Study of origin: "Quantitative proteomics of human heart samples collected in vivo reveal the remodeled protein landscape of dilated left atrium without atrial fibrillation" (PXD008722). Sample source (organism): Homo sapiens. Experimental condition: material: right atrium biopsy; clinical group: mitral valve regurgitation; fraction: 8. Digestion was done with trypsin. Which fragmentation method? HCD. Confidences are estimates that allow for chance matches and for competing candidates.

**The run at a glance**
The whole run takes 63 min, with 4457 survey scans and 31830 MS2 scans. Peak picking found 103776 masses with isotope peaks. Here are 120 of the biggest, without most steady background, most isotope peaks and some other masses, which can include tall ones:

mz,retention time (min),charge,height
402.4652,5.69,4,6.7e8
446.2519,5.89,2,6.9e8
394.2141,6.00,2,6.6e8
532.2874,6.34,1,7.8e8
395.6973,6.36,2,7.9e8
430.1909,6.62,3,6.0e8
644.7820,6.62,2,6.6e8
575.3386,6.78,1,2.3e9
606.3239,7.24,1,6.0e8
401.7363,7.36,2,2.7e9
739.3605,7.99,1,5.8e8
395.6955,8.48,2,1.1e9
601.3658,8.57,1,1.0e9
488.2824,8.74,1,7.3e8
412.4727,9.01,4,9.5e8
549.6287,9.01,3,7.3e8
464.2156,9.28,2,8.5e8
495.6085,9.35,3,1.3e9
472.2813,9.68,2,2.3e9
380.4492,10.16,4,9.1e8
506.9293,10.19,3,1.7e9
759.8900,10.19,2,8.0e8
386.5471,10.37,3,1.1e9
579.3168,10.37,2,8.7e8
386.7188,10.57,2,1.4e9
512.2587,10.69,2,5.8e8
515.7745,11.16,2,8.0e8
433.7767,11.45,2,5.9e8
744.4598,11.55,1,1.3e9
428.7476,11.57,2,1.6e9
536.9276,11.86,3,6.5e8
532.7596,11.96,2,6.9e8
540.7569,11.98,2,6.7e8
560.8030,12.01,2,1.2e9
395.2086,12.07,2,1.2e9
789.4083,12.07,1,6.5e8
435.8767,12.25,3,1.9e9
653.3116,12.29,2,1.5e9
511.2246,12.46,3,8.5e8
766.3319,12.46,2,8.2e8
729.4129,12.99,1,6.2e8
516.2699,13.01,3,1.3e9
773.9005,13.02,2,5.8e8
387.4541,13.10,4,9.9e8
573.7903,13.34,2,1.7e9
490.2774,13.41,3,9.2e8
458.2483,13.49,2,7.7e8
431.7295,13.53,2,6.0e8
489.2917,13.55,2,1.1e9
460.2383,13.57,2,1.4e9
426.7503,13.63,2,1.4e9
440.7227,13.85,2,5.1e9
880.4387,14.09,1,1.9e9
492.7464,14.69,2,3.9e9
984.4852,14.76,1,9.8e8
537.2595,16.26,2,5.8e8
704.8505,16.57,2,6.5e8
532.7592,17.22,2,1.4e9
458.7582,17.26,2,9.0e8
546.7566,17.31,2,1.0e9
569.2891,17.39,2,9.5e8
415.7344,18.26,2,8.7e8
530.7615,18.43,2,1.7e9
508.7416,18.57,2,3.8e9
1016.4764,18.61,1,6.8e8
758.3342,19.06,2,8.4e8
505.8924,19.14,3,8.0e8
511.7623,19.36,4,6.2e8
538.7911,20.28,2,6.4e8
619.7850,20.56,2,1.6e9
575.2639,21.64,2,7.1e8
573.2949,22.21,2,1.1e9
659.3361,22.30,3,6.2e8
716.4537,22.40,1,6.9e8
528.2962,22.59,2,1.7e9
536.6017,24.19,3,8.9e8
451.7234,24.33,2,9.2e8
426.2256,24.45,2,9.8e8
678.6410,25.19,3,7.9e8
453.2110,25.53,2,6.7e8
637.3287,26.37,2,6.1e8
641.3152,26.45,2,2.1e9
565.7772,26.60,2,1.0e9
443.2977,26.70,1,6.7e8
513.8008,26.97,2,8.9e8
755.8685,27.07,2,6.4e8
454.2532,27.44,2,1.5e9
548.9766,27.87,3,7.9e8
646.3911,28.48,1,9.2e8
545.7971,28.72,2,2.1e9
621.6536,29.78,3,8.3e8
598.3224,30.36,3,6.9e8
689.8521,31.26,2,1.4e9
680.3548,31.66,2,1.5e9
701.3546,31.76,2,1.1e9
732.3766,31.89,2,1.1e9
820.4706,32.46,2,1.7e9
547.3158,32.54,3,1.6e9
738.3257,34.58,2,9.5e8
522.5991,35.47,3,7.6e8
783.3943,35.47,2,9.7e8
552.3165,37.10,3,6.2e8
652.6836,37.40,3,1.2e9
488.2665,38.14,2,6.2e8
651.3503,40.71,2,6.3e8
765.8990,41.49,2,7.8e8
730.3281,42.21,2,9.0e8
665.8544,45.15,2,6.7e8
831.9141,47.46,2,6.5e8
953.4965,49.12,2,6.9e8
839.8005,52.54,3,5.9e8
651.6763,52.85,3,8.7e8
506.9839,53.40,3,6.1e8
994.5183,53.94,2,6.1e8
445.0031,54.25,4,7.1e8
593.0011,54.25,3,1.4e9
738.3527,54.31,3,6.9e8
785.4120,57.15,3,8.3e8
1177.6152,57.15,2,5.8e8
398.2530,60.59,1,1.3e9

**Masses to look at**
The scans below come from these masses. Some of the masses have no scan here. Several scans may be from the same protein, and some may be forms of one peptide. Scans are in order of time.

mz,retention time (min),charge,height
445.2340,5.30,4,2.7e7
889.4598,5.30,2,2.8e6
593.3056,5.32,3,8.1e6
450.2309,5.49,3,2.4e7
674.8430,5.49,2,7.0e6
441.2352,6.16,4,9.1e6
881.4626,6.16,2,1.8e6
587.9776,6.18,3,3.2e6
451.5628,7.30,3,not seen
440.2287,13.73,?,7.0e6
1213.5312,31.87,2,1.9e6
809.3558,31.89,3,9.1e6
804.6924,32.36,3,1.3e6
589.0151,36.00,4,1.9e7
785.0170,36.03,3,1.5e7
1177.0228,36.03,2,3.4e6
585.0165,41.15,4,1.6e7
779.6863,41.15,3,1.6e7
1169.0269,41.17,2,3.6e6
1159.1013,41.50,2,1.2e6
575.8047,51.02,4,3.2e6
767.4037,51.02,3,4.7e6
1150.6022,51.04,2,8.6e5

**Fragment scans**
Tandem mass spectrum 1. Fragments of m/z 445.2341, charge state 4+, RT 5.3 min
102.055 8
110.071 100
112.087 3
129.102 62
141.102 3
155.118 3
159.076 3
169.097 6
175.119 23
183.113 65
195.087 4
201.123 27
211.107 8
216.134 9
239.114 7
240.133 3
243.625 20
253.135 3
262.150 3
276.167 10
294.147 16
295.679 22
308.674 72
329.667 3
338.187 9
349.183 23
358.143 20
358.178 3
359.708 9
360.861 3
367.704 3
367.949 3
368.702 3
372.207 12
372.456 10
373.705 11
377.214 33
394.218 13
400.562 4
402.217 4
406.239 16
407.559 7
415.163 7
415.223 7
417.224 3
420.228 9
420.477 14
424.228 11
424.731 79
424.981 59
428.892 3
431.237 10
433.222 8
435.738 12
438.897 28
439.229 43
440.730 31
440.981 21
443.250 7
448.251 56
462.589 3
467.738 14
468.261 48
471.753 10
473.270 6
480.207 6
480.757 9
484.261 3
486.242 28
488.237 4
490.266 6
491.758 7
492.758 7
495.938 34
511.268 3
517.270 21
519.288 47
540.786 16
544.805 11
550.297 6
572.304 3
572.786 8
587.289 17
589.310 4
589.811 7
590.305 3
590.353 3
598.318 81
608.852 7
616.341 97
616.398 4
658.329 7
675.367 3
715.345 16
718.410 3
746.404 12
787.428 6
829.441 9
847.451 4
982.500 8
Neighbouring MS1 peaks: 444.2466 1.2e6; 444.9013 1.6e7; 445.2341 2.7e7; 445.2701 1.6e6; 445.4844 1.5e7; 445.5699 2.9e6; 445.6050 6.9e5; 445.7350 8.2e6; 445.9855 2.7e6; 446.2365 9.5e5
Possible identities:
#1 EVM[Oxidation]GEKKESKPAATTR (prob. 0.99)
Annotation:
102.055	a1
112.087	immonium R-NH3
175.119	y1
201.123	a2
211.107	b2-H2O
240.133	internal PAA
276.167	y2
308.674	y6++
358.143	b3-H2O
377.214	y3
406.239	y11+++
415.163	b4-H2O
440.730	prec-H2O++++
440.981	prec-NH3++++
448.251	y4
468.261	y13+++
471.753	y9-H2O++
473.270	internal KKES
480.757	y9++
517.270	y14+++
519.288	y5
544.805	y10++
550.297	y15+++
572.786	b10-H2O++
608.852	y11++
616.341	y6

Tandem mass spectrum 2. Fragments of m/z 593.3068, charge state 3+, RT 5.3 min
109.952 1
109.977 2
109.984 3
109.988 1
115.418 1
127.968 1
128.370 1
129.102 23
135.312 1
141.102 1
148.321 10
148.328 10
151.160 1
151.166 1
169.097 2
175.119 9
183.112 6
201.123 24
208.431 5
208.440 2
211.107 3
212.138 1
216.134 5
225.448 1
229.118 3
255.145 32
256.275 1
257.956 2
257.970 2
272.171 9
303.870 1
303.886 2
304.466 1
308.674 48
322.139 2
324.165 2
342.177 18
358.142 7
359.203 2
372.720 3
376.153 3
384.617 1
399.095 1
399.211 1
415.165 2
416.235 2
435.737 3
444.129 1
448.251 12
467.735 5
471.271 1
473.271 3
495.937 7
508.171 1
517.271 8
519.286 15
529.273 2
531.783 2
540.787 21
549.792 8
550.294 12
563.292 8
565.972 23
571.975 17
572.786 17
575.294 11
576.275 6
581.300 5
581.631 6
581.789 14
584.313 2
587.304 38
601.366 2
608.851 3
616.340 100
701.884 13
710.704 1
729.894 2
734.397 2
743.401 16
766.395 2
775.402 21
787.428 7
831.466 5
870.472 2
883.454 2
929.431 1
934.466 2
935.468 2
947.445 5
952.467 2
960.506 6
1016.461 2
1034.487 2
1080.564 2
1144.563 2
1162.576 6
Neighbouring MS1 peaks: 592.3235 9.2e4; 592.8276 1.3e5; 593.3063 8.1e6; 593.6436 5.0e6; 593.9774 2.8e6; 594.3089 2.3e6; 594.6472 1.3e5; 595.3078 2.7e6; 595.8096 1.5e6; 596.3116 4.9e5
The same neutral mass as scan 1, at another charge and at about the same time. Shared peaks include scan 1's y1, y4, y5, y6, y6++, y11++, y14+++ and y15+++.
Possible identities:
#1 EVM[Oxidation]GEKKESKPAATTR (prob. 0.99)
Annotation:
141.102	internal PA-CO
169.097	internal PA
175.119	y1
201.123	a2
211.107	b2-H2O
216.134	internal SK
229.118	b2
308.674	y6++
358.142	b3-H2O
359.203	y3-H2O
372.720	y7++
376.153	b3
415.165	b4-H2O
416.235	y8++
448.251	y4
473.271	internal KKES
517.271	y14+++
519.286	y5
550.294	y15+++
571.975	prec-CH4SO+++
572.786	b10-H2O++
581.789	b10++
587.304	prec-H2O+++
608.851	y11++
616.340	y6
701.884	y13++
743.401	y14-CH4SO++
766.395	y14-H2O++
775.402	y14++
831.466	y8
883.454	b8-CH4SO
929.431	b8-H2O
947.445	b8
960.506	y9
1016.461	b9-H2O
1034.487	b9
1144.563	b10-H2O
1162.576	b10

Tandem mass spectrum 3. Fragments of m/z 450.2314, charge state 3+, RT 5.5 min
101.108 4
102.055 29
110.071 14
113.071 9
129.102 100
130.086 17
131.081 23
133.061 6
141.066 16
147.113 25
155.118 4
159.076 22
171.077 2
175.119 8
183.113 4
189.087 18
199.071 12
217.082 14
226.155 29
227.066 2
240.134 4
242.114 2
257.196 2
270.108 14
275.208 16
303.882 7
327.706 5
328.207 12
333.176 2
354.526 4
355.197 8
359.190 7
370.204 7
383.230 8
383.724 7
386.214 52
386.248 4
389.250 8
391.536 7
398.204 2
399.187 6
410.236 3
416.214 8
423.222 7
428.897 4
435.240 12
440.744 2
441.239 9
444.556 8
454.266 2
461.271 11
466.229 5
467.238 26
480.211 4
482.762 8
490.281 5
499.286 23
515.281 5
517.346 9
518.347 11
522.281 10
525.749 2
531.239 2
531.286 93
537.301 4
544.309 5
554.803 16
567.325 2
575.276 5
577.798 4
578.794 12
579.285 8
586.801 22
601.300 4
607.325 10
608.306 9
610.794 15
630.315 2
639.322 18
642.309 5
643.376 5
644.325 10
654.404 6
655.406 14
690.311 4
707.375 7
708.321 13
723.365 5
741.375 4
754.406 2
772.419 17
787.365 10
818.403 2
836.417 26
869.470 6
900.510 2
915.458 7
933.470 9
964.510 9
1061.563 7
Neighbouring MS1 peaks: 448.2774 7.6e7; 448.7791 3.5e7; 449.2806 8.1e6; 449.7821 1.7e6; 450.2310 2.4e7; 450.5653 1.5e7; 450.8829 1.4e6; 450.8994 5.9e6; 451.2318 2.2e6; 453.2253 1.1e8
Possible identities: none found

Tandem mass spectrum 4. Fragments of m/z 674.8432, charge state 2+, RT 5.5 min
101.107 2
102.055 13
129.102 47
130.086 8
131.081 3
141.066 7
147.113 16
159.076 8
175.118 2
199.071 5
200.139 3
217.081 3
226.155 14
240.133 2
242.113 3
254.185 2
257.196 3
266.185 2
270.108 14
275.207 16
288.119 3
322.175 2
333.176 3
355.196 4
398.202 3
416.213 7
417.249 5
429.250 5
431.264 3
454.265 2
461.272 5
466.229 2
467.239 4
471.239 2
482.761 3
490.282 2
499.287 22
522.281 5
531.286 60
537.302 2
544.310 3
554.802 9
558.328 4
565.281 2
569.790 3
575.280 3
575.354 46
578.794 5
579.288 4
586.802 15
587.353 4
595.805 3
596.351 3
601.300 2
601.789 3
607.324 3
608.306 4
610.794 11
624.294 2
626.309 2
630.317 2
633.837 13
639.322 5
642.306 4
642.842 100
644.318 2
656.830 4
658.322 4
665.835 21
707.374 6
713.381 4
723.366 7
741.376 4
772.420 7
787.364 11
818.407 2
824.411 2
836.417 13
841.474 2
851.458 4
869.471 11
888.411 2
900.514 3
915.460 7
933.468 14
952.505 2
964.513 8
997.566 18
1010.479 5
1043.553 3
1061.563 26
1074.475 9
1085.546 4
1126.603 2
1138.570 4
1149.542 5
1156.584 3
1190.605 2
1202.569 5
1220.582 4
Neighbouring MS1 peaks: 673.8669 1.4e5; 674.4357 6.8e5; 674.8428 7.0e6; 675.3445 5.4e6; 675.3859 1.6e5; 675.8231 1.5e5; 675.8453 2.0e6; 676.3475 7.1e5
Possible identities:
#1 ASEPKEVM[Oxidation]GEKK (prob. 0.99)
Annotation:
101.107	immonium K
102.055	immonium E
129.102	y1-H2O
130.086	y1-NH3
131.081	a2
141.066	b2-H2O
147.113	y1
159.076	b2
257.196	y2-H2O
270.108	b3-H2O
275.207	y2
288.119	b3
355.196	internal EPK
454.265	internal PKEV
461.272	y4
482.761	y8++
499.287	y9-CH4SO++
522.281	y9-H2O++
531.286	y9++
544.310	y5-CH4SO
586.802	y10-H2O++
595.805	y10++
601.300	internal PKEVM[Oxidation]
601.789	b11++
607.324	y11-CH4SO++
608.306	y5
624.294	b6-H2O
630.317	y11-H2O++
639.322	y11++
642.306	b6
642.842	prec-CH4SO++
658.322	internal PKEVM[Oxidation]G
665.835	prec-H2O++
707.374	y6
713.381	a7
723.366	b7-H2O
741.376	b7
772.420	y7-CH4SO
818.407	y7-H2O
824.411	b8-CH4SO
836.417	y7
888.411	b8
900.514	y8-CH4SO
964.513	y8
997.566	y9-CH4SO
1010.479	b10-CH4SO
1043.553	y9-H2O
1061.563	y9
1074.475	b10
1126.603	y10-CH4SO
1138.570	b11-CH4SO
1190.605	y10
1202.569	b11

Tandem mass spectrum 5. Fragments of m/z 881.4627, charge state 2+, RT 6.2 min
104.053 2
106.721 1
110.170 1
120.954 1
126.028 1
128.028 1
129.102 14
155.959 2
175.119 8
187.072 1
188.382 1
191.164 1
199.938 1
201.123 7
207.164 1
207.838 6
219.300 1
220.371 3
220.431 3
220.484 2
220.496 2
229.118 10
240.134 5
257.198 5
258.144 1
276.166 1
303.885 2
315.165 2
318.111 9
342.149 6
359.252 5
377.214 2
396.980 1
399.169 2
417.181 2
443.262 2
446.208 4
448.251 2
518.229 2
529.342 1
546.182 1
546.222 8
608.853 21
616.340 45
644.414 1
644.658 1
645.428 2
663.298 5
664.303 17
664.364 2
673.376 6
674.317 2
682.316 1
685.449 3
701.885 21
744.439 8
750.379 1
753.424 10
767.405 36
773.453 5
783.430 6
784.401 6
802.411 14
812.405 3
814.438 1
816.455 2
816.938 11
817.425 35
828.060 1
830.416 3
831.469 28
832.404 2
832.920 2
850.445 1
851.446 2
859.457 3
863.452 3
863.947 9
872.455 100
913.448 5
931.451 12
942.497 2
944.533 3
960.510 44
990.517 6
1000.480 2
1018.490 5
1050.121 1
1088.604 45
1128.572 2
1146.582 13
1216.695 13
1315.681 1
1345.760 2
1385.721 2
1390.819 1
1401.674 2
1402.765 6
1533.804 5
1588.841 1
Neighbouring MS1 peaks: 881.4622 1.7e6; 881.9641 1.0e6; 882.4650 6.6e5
Relative to scan 2, the neutral mass is about 15.99 Da lighter. Recurring here: that scan's b2, y1, y4, y6, y8, y9, y11++ and y13++. Moved by the same mass, divided by the ion's charge: that scan's b8 to 931.451, b9 to 1018.490, b10 to 1146.582, y14++ to 767.405.
Possible identities:
#1 EVMGEKKESKPAATTR (prob. 0.99)
Annotation:
104.053	immonium M
175.119	y1
187.072	internal GE
201.123	a2
229.118	b2
240.134	internal PAA
257.198	internal KK
258.144	internal EK
276.166	y2
315.165	internal GEK
318.111	internal MGE
342.149	b3-H2O
377.214	y3
399.169	b4-H2O
417.181	b4
443.262	internal GEKK
446.208	internal MGEK
448.251	y4
518.229	a5
546.222	b5
608.853	y11++
616.340	y6
664.364	y12-H2O++
673.376	y12++
674.317	b6
701.885	y13++
744.439	y7
767.405	y14++
784.401	b7-H2O
802.411	b7
814.438	y8-NH3
816.938	y15++
831.469	y8
872.455	prec-H2O++
913.448	b8-H2O
931.451	b8
942.497	y9-H2O
960.510	y9
1000.480	b9-H2O
1018.490	b9
1088.604	y10
1128.572	b10-H2O
1146.582	b10
1216.695	y11
1385.721	b13
1402.765	y13
1533.804	y14

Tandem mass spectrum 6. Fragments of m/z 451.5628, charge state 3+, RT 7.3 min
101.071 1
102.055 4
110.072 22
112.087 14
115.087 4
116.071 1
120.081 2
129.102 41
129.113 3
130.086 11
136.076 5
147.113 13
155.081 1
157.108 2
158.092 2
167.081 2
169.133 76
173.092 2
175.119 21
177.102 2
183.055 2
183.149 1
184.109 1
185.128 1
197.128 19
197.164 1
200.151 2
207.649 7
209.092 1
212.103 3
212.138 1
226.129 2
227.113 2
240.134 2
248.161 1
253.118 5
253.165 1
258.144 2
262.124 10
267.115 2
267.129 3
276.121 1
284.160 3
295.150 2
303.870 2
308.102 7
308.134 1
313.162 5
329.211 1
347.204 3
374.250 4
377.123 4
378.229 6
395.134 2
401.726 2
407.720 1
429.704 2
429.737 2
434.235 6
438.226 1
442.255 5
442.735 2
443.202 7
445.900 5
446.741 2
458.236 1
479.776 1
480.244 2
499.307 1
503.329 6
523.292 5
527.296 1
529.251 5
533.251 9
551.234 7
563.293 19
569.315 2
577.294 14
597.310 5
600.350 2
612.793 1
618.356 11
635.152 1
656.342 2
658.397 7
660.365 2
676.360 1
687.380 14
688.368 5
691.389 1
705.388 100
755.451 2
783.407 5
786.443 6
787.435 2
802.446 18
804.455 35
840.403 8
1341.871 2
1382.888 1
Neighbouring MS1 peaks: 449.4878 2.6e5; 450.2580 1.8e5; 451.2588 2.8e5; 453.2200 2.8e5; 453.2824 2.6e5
Possible identities:
#1 FC[Carbamidomethyl]SRPPKGFEK (prob. 0.70)
#2 something else (prob. 0.30)
Annotation:
102.055	immonium E
112.087	immonium R-NH3
120.081	immonium F
129.102	y1-H2O
129.113	immonium R
130.086	y1-NH3
147.113	y1
258.144	y2-H2O
267.115	b4-H2O++
276.121	b4++
308.102	b2
377.123	b3-H2O
395.134	b3
401.726	y7++
479.776	y8++
480.244	y4
523.292	y9++
527.296	internal PPKGF
551.234	b4
656.342	internal PPKGFE
687.380	y6-H2O
688.368	y6-NH3
705.388	y6
802.446	y7

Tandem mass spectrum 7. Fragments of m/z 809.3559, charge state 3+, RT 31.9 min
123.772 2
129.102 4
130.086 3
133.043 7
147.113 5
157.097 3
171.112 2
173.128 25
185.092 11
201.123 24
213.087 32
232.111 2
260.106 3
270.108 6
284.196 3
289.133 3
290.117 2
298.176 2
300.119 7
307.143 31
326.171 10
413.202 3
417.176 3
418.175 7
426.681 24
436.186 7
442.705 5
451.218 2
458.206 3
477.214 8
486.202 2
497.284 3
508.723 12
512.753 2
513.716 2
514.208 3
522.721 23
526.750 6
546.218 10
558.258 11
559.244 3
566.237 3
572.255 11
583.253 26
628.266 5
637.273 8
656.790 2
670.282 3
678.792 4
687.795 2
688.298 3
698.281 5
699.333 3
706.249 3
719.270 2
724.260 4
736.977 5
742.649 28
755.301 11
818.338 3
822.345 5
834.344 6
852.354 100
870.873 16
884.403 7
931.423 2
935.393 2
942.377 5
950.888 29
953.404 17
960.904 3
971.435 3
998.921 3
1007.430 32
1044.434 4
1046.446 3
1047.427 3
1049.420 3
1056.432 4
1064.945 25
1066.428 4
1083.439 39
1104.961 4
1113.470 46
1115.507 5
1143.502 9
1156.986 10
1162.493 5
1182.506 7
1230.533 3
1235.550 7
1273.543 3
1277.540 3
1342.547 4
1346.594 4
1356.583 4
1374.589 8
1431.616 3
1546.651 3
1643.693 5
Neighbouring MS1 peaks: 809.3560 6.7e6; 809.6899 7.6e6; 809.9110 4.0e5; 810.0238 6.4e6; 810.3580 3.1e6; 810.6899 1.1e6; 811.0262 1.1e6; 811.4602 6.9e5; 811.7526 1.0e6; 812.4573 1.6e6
Possible identities: unidentified

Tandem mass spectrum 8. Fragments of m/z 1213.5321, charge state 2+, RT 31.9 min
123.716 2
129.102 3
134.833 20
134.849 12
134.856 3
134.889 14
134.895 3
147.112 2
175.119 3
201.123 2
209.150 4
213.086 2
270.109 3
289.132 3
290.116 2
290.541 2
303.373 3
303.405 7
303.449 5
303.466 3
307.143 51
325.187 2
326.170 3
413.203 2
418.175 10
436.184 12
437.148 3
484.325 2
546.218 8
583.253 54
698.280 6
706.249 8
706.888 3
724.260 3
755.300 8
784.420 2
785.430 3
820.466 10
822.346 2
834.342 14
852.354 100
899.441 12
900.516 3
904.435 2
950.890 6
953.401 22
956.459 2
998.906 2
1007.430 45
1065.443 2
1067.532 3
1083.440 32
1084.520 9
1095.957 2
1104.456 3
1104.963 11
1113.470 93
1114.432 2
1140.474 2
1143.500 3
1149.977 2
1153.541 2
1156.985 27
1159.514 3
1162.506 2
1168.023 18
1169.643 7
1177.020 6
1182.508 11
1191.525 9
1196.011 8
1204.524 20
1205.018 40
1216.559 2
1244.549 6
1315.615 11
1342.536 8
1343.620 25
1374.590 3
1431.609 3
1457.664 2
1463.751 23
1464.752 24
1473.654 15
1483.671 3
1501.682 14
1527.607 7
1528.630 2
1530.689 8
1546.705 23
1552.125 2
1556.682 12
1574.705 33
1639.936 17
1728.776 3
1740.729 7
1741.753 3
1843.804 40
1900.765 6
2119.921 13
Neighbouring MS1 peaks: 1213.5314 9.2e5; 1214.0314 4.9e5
Possible identities: no reliable match

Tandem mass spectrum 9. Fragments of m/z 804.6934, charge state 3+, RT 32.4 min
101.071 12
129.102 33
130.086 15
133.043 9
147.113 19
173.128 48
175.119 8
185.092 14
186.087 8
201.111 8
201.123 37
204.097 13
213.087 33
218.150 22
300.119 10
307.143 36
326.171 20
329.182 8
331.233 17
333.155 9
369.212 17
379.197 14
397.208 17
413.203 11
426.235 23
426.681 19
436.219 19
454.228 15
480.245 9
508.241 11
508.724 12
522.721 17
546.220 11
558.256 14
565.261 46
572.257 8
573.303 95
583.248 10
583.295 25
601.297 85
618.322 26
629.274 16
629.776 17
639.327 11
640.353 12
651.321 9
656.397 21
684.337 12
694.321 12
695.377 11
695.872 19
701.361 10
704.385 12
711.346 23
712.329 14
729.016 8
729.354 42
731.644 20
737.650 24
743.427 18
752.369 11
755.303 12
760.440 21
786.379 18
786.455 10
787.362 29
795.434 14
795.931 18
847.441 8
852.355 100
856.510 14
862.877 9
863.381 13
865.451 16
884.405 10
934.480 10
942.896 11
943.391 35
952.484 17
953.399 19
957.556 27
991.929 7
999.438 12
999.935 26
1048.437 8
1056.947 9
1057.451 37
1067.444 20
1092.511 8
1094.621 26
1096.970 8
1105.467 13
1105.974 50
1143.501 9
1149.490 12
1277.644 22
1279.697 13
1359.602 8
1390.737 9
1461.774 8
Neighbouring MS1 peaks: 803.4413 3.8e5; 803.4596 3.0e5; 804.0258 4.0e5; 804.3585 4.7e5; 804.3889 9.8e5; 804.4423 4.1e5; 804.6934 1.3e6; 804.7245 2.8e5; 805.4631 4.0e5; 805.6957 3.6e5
Possible identities:
#1 ISPDLC[Carbamidomethyl]GRGQC[Carbamidomethyl]VNTPGDFEC[Carbamidomethyl]K at M+2 (prob. 0.99)
Annotation:
101.071	immonium Q
129.102	y1-H2O
130.086	y1-NH3
133.043	immonium C(cam)
147.113	y1
173.128	a2
201.123	b2
300.119	internal SPD
307.143	y2
326.171	internal PDL
413.203	b4
426.681	y7++
546.220	internal PGDFE
583.248	y4
755.303	y6
852.355	y7
862.877	y15++
863.381	y15++ isotope
942.896	y16++
943.391	y16++ isotope
953.399	y8
999.438	y17++
999.935	y17++ isotope
1048.437	y18-NH3++
1056.947	y18++
1057.451	y18++ isotope
1067.444	y9
1096.970	y19-NH3++
1105.467	y19++
1105.974	y19++ isotope
1149.490	y10-NH3

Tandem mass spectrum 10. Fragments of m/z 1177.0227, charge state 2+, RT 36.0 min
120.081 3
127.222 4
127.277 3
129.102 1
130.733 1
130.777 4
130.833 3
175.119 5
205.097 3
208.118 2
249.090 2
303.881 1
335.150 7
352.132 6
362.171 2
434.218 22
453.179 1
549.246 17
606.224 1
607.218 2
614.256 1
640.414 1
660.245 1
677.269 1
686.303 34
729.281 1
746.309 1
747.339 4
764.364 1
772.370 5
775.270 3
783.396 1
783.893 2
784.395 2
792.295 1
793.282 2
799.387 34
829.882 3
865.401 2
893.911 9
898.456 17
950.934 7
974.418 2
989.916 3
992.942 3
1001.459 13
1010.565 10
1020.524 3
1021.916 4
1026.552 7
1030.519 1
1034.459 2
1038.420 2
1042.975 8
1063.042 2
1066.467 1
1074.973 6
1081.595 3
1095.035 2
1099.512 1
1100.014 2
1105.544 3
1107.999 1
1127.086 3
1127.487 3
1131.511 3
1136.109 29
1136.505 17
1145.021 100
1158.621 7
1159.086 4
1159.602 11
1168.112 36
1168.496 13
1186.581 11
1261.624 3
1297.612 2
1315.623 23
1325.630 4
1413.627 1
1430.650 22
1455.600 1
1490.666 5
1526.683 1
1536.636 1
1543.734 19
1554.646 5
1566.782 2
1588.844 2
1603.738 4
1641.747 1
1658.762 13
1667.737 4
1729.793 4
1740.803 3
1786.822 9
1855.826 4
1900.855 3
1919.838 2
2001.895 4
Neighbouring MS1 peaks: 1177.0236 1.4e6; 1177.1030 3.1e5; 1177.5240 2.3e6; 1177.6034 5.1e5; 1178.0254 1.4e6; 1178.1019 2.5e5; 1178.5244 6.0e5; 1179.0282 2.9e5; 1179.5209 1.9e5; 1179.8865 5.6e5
Possible identities:
#1 GFM[Oxidation]TNGADIDEC[Carbamidomethyl]KVIHDVC[Carbamidomethyl]R (prob. 0.99)
Annotation:
120.081	immonium F
175.119	y1
205.097	b2
249.090	internal M[Oxidation]T
335.150	y2
352.132	b3
434.218	y3
453.179	b4
549.246	y4
607.218	b6-NH3
677.269	b7-H2O
686.303	y5
746.309	b8-CH4SO
772.370	y12++
792.295	b8-H2O
793.282	b8-NH3
799.387	y6
829.882	y13++
865.401	y14++
893.911	y15++
898.456	y7
950.934	y16++
974.418	b10-CH4SO
992.942	y17-NH3++
1001.459	y17++
1026.552	y8
1038.420	b10
1042.975	y18-CH4SO++
1066.467	y18-NH3++
1074.973	y18++
1145.021	prec-CH4SO++
1186.581	y9
1297.612	y10-H2O
1315.623	y10
1413.627	y11-NH3
1430.650	y11
1490.666	b14-CH4SO
1536.636	b14-H2O
1543.734	y12
1554.646	b14
1603.738	b15-CH4SO
1641.747	y13-NH3
1658.762	y13
1667.737	b15
1729.793	y14
1740.803	b16-CH4SO
1786.822	y15
1855.826	b17-CH4SO
1900.855	y16
1919.838	b17
2001.895	y17

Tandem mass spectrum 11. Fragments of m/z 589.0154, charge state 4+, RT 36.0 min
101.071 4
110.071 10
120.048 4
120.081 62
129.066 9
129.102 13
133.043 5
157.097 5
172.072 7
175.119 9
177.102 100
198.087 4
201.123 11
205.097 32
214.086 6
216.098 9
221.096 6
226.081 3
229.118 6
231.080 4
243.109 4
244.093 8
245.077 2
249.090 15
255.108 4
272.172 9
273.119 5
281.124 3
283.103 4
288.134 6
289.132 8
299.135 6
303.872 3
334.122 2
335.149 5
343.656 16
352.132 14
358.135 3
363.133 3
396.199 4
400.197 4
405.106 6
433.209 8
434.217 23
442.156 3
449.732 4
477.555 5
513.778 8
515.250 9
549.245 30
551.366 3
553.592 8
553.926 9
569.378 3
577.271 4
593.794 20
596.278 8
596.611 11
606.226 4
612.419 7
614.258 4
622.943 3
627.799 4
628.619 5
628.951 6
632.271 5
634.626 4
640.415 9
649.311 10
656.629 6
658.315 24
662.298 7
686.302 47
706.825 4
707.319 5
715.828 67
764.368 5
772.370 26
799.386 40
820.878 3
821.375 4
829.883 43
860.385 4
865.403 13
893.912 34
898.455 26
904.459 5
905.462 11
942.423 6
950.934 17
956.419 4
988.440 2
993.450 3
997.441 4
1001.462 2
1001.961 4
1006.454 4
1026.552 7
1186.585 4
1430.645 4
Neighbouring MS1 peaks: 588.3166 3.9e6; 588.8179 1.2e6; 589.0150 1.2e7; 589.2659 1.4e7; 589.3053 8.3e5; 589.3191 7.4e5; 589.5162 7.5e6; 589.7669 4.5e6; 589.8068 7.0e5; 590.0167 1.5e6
Same neutral mass as scan 10, in a different charge state and at about the same time. Recurring here: that scan's y9, y11, y12++, y13++, y14++, y15++, y16++ and y17++.
Possible identities:
#1 GFM[Oxidation]TNGADIDEC[Carbamidomethyl]KVIHDVC[Carbamidomethyl]R (prob. 0.99)
Annotation:
101.071	internal GA-CO
110.071	immonium H
120.081	immonium F
129.066	internal GA
133.043	immonium C(cam)
172.072	internal NG
175.119	y1
177.102	a2
198.087	internal TN-H2O
201.123	internal DI-CO
205.097	b2
216.098	internal TN
221.096	internal M[Oxidation]T-CO
229.118	internal DI
231.080	internal M[Oxidation]T-H2O
243.109	internal NGA
244.093	internal GAD
245.077	internal DE
249.090	internal M[Oxidation]T
255.108	internal TNG-H2O
273.119	internal TNG
288.134	b3-CH4SO
289.132	internal C[Carbamidomethyl]K
334.122	b3-H2O
335.149	y2
343.656	y5++
352.132	b3
358.135	internal NGAD
363.133	internal M[Oxidation]TN
396.199	y9+++
400.197	y6++
405.106	internal DEC[Carbamidomethyl]
434.217	y3
449.732	y7++
477.555	y11+++
513.778	y8++
515.250	y12+++
549.245	y4
553.592	y13+++
553.926	y13+++ isotope
577.271	y14+++
593.794	y9++
596.278	y15+++
596.611	y15+++ isotope
649.311	y10-H2O++
658.315	y10++
686.302	y5
706.825	y11-H2O++
707.319	y11-NH3++
715.828	y11++
772.370	y12++
799.386	y6
820.878	y13-H2O++
821.375	y13-NH3++
829.883	y13++
865.403	y14++
893.912	y15++
898.455	y7
942.423	y16-NH3++
950.934	y16++
1001.462	y17++
1001.961	y17++ isotope
1026.552	y8
1186.585	y9
1430.645	y11

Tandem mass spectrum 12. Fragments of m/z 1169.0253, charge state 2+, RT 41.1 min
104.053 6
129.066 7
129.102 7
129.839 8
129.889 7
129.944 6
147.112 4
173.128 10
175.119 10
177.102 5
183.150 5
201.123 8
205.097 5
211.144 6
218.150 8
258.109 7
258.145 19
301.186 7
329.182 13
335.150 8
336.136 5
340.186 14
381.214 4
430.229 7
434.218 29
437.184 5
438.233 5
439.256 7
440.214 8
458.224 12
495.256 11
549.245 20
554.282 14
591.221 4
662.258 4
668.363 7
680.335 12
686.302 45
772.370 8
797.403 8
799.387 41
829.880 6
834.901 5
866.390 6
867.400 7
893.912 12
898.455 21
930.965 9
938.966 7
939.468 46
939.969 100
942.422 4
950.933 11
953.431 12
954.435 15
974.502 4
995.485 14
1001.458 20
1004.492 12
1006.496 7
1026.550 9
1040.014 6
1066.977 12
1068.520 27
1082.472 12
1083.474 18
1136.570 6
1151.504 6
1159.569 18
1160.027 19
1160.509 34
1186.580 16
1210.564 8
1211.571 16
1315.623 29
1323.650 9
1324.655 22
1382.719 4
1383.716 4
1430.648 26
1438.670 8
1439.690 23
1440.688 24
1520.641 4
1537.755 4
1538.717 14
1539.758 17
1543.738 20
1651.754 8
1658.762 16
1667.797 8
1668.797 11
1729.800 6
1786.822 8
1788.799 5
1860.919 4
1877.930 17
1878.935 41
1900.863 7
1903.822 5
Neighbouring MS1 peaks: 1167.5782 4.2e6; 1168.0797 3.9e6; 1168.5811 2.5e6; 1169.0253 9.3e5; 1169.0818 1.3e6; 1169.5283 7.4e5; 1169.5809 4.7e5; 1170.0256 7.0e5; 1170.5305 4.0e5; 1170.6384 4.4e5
Compared with scan 10, this peptide measures about 15.99 Da lighter. Recurring here: scan 10's y13, y13++, y14, y15, y15++, y16, y16++ and y17++. Moved by the same mass, divided by the ion's charge: scan 10's b3 to 336.136, b4 to 437.184, b15 to 1651.754, b17 to 1903.822, y18++ to 1066.977.
Possible identities:
#1 GFMTNGADIDEC[Carbamidomethyl]KVIHDVC[Carbamidomethyl]R (prob. 0.99)
Annotation:
104.053	immonium M
175.119	y1
177.102	a2
205.097	b2
335.150	y2
336.136	b3
434.218	y3
437.184	b4
549.245	y4
591.221	b6-NH3
662.258	b7-NH3
686.302	y5
772.370	y12++
799.387	y6
829.880	y13++
893.912	y15++
898.455	y7
942.422	y16-NH3++
950.933	y16++
1001.458	y17++
1026.550	y8
1066.977	y18++
1160.027	prec-H2O++
1160.509	prec-NH3++
1186.580	y9
1315.623	y10
1430.648	y11
1520.641	b14-H2O
1543.738	y12
1651.754	b15
1658.762	y13
1729.800	y14
1786.822	y15
1788.799	b16
1900.863	y16
1903.822	b17
Another precursor seems to contribute: SLGAEPLEVDLKESGEGQGGYAK (2+, m/z 1167.58): y1 147.112, b2 201.123, y2 218.150, b3 258.145, b4 329.182, y3 381.214, y4 438.233, b5 458.224, y5 495.256, b7 668.363, y7 680.335, b8 797.403, y10 953.431, y11 1082.472, y12 1210.564, y13 1323.650, y14 1438.670, y15 1537.755

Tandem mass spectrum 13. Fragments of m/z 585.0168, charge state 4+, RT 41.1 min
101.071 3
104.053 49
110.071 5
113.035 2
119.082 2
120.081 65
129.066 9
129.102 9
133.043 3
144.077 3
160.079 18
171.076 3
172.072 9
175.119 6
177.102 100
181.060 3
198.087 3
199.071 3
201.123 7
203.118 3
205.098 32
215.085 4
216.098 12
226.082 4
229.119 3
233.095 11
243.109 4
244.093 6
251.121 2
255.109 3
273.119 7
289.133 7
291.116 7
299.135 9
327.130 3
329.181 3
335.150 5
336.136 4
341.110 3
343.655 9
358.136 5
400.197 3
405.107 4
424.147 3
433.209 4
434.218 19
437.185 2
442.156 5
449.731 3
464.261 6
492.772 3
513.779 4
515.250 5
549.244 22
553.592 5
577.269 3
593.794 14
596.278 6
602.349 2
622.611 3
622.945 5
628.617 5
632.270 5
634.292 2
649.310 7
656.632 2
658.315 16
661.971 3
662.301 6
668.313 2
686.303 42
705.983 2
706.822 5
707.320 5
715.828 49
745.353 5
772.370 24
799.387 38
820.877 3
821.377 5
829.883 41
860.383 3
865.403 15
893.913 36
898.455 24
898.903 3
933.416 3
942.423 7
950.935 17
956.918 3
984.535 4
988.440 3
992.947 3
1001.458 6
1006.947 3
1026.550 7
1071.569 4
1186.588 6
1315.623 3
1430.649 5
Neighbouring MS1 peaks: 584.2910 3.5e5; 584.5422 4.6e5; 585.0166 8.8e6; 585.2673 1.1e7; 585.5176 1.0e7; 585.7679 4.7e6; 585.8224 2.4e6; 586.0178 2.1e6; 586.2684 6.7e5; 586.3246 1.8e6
The same neutral mass as scan 12, at another charge and at about the same time. The peaks in common include that scan's y9, y10, y11, y12++, y13++, y15++, y16++ and y17++.
Possible identities:
#1 GFMTNGADIDEC[Carbamidomethyl]KVIHDVC[Carbamidomethyl]R (prob. 0.99)
Annotation:
101.071	internal GA-CO
104.053	immonium M
110.071	immonium H
120.081	immonium F
129.066	internal GA
133.043	immonium C(cam)
144.077	internal NG-CO
172.072	internal NG
175.119	y1
177.102	a2
198.087	internal TN-H2O
201.123	internal DI-CO
205.098	b2
215.085	internal MT-H2O
216.098	internal TN
229.119	internal DI
233.095	internal MT
243.109	internal NGA
244.093	internal GAD
255.109	internal TNG-H2O
273.119	internal TNG
289.133	internal C[Carbamidomethyl]K
335.150	y2
336.136	b3
343.655	y5++
358.136	internal NGAD
400.197	y6++
405.107	internal DEC[Carbamidomethyl]
434.218	y3
437.185	b4
449.731	y7++
513.779	y8++
515.250	y12+++
549.244	y4
553.592	y13+++
577.269	y14+++
593.794	y9++
596.278	y15+++
634.292	y16+++
649.310	y10-H2O++
658.315	y10++
686.303	y5
706.822	y11-H2O++
707.320	y11-NH3++
715.828	y11++
772.370	y12++
799.387	y6
820.877	y13-H2O++
821.377	y13-NH3++
829.883	y13++
865.403	y14++
893.913	y15++
898.455	y7
942.423	y16-NH3++
950.935	y16++
992.947	b18-H2O++
1001.458	y17++
1026.550	y8
1186.588	y9
1315.623	y10
1430.649	y11

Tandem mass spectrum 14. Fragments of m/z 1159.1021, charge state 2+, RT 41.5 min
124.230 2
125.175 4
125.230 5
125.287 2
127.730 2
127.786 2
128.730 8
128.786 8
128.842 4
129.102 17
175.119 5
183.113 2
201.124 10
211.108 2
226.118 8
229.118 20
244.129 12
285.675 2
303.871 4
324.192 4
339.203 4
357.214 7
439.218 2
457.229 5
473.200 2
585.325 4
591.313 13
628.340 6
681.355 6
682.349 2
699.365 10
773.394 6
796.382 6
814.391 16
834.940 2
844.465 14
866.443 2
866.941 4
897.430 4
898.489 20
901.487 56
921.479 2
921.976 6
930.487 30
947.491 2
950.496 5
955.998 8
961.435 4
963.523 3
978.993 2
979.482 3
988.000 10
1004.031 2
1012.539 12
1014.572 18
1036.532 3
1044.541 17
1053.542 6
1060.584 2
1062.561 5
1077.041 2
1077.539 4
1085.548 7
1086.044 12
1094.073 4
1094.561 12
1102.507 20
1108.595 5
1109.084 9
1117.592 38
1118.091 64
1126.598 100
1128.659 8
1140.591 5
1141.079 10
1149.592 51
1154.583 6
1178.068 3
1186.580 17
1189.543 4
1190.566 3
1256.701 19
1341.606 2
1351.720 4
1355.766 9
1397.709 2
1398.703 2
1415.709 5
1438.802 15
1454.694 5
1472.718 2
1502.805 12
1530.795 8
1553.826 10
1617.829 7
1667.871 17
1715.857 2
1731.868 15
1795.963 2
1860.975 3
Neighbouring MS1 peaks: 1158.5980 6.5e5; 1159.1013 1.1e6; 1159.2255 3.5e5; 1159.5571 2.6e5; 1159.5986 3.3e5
Possible identities:
#1 EVLDKNDM[Oxidation]VELLGPRPFAEK at M+1 (prob. 0.99)
Annotation:
129.102	y1-H2O
201.124	a2
211.108	b2-H2O
229.118	b2
244.129	internal DK
324.192	b3-H2O
357.214	internal LDK
439.218	b4-H2O
457.229	b4
473.200	internal DKND
585.325	b5
591.313	y5
681.355	b6-H2O
682.349	b6-NH3
699.365	b6
796.382	b7-H2O
814.391	b7
844.465	y7
866.443	y15++
866.941	y15++ isotope
897.430	b8-CH4SO
898.489	y16-CH4SO++
901.487	y8
921.479	y16-H2O++
921.976	y16-NH3++
930.487	y16++
955.998	y17-CH4SO++
961.435	b8
978.993	y17-H2O++
979.482	y17-NH3++
988.000	y17++
1012.539	y18-CH4SO++
1014.572	y9
1044.541	y18++
1077.041	b19-NH3++
1077.539	b19-NH3++ isotope
1085.548	b19++
1086.044	b19++ isotope
1094.073	y19++
1126.598	prec-CH4SO++
1149.592	prec-H2O++
1189.543	b10
1256.701	y11
1355.766	y12
1397.709	b12-H2O
1398.703	b12-H2O isotope
1415.709	b12
1438.802	y13-CH4SO
1472.718	b13
1502.805	y13
1553.826	y14-CH4SO
1617.829	y14
1667.871	y15-CH4SO
1731.868	y15
1795.963	y16-CH4SO

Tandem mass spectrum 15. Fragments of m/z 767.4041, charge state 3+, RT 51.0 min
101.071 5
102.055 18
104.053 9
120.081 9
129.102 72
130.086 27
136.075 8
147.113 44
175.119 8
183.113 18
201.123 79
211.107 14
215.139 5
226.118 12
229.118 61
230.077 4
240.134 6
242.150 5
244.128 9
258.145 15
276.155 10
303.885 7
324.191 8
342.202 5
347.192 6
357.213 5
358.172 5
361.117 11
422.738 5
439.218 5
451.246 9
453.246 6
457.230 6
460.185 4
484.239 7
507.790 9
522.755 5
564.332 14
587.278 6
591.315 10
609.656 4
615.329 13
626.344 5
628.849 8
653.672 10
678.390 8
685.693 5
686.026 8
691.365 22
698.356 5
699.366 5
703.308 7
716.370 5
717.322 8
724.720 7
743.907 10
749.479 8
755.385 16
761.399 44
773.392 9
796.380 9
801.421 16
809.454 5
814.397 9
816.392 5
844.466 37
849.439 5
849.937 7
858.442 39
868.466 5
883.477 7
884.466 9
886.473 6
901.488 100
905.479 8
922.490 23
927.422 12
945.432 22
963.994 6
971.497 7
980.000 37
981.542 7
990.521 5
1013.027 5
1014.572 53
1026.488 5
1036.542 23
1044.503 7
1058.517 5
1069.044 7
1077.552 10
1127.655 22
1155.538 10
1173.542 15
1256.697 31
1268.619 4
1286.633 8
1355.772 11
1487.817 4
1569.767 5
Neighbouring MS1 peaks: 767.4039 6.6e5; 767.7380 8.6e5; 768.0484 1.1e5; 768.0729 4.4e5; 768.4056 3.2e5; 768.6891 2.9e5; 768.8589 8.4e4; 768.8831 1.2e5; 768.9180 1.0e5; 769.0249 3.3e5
Possible identities:
#1 EVLDKNDMVELLGPRPFAEK (prob. 0.99)
Annotation:
102.055	a1
104.053	immonium M
120.081	immonium F
129.102	y1-H2O
130.086	y1-NH3
147.113	y1
201.123	a2
211.107	b2-H2O
229.118	b2
230.077	internal ND
244.128	internal DK
258.145	y2-H2O
276.155	y2
324.191	b3-H2O
342.202	b3
347.192	y3
357.213	internal LDK
358.172	internal DKN
361.117	internal NDM
422.738	y7++
439.218	b4-H2O
451.246	y8++
457.230	b4
460.185	internal NDMV
507.790	y9++
522.755	b9++
564.332	y10++
587.278	b10++
591.315	y5
628.849	y11++
653.672	y17+++
678.390	y12++
691.365	y18+++
698.356	internal PRPFAE
699.366	b6
743.907	y13++
761.399	prec-H2O+++
796.380	b7-H2O
801.421	y14++
814.397	b7
844.466	y7
849.439	y15-H2O++
849.937	y15-NH3++
858.442	y15++
883.477	y8-H2O
884.466	y8-NH3
901.488	y8
922.490	y16++
927.422	b8-H2O
945.432	b8
971.497	y17-NH3++
980.000	y17++
1013.027	b18++
1014.572	y9
1026.488	b9-H2O
1036.542	y18++
1044.503	b9
1069.044	b19-NH3++
1077.552	b19++
1127.655	y10
1155.538	b10-H2O
1173.542	b10
1256.697	y11
1268.619	b11-H2O
1286.633	b11
1355.772	y12

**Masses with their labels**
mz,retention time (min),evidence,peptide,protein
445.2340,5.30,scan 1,EVM[Oxidation]GEKKESKPAATTR,AFG3L2
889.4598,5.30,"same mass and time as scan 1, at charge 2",EVM[Oxidation]GEKKESKPAATTR,AFG3L2
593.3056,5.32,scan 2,EVM[Oxidation]GEKKESKPAATTR,AFG3L2
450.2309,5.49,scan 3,not assigned,-
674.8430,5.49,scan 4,ASEPKEVM[Oxidation]GEKK,AFG3L2
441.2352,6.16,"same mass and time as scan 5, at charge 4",EVMGEKKESKPAATTR,AFG3L2
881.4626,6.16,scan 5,EVMGEKKESKPAATTR,AFG3L2
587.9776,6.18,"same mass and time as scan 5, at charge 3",EVMGEKKESKPAATTR,AFG3L2
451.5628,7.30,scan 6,FC[Carbamidomethyl]SRPPKGFEK (uncertain),"AFG3L2, if the peptide is right"
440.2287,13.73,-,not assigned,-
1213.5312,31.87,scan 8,not assigned,-
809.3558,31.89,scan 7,not assigned,-
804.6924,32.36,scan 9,ISPDLC[Carbamidomethyl]GRGQC[Carbamidomethyl]VNTPGDFEC[Carbamidomethyl]K at M+2,FBN1
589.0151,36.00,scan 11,GFM[Oxidation]TNGADIDEC[Carbamidomethyl]KVIHDVC[Carbamidomethyl]R,FBN1
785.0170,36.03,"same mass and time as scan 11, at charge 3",GFM[Oxidation]TNGADIDEC[Carbamidomethyl]KVIHDVC[Carbamidomethyl]R,FBN1
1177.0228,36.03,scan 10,GFM[Oxidation]TNGADIDEC[Carbamidomethyl]KVIHDVC[Carbamidomethyl]R,FBN1
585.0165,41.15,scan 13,GFMTNGADIDEC[Carbamidomethyl]KVIHDVC[Carbamidomethyl]R,FBN1
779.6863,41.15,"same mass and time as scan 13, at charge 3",GFMTNGADIDEC[Carbamidomethyl]KVIHDVC[Carbamidomethyl]R,FBN1
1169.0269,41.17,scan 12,GFMTNGADIDEC[Carbamidomethyl]KVIHDVC[Carbamidomethyl]R,FBN1
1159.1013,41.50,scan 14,EVLDKNDM[Oxidation]VELLGPRPFAEK at M+1,AFG3L2
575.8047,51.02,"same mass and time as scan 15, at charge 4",EVLDKNDMVELLGPRPFAEK,AFG3L2
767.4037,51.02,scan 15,EVLDKNDMVELLGPRPFAEK,AFG3L2
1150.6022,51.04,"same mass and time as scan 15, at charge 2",EVLDKNDMVELLGPRPFAEK,AFG3L2

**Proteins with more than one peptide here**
- Scans 1, 2, 4, 5, 14 and 15: 3 peptides of Mitochondrial inner membrane m-AAA protease component AFG3L2 (AFG3L2, Q9Y4W6). These scans cover residues 86-106 and 734-753 of its 797 residues. Scan 6 may belong here too.
- Scans 9, 10, 11, 12 and 13: 2 peptides of Fibrillin-1 (FBN1, P35555). These scans cover residues 1076-1096 and 2395-2414 of its 2871 residues.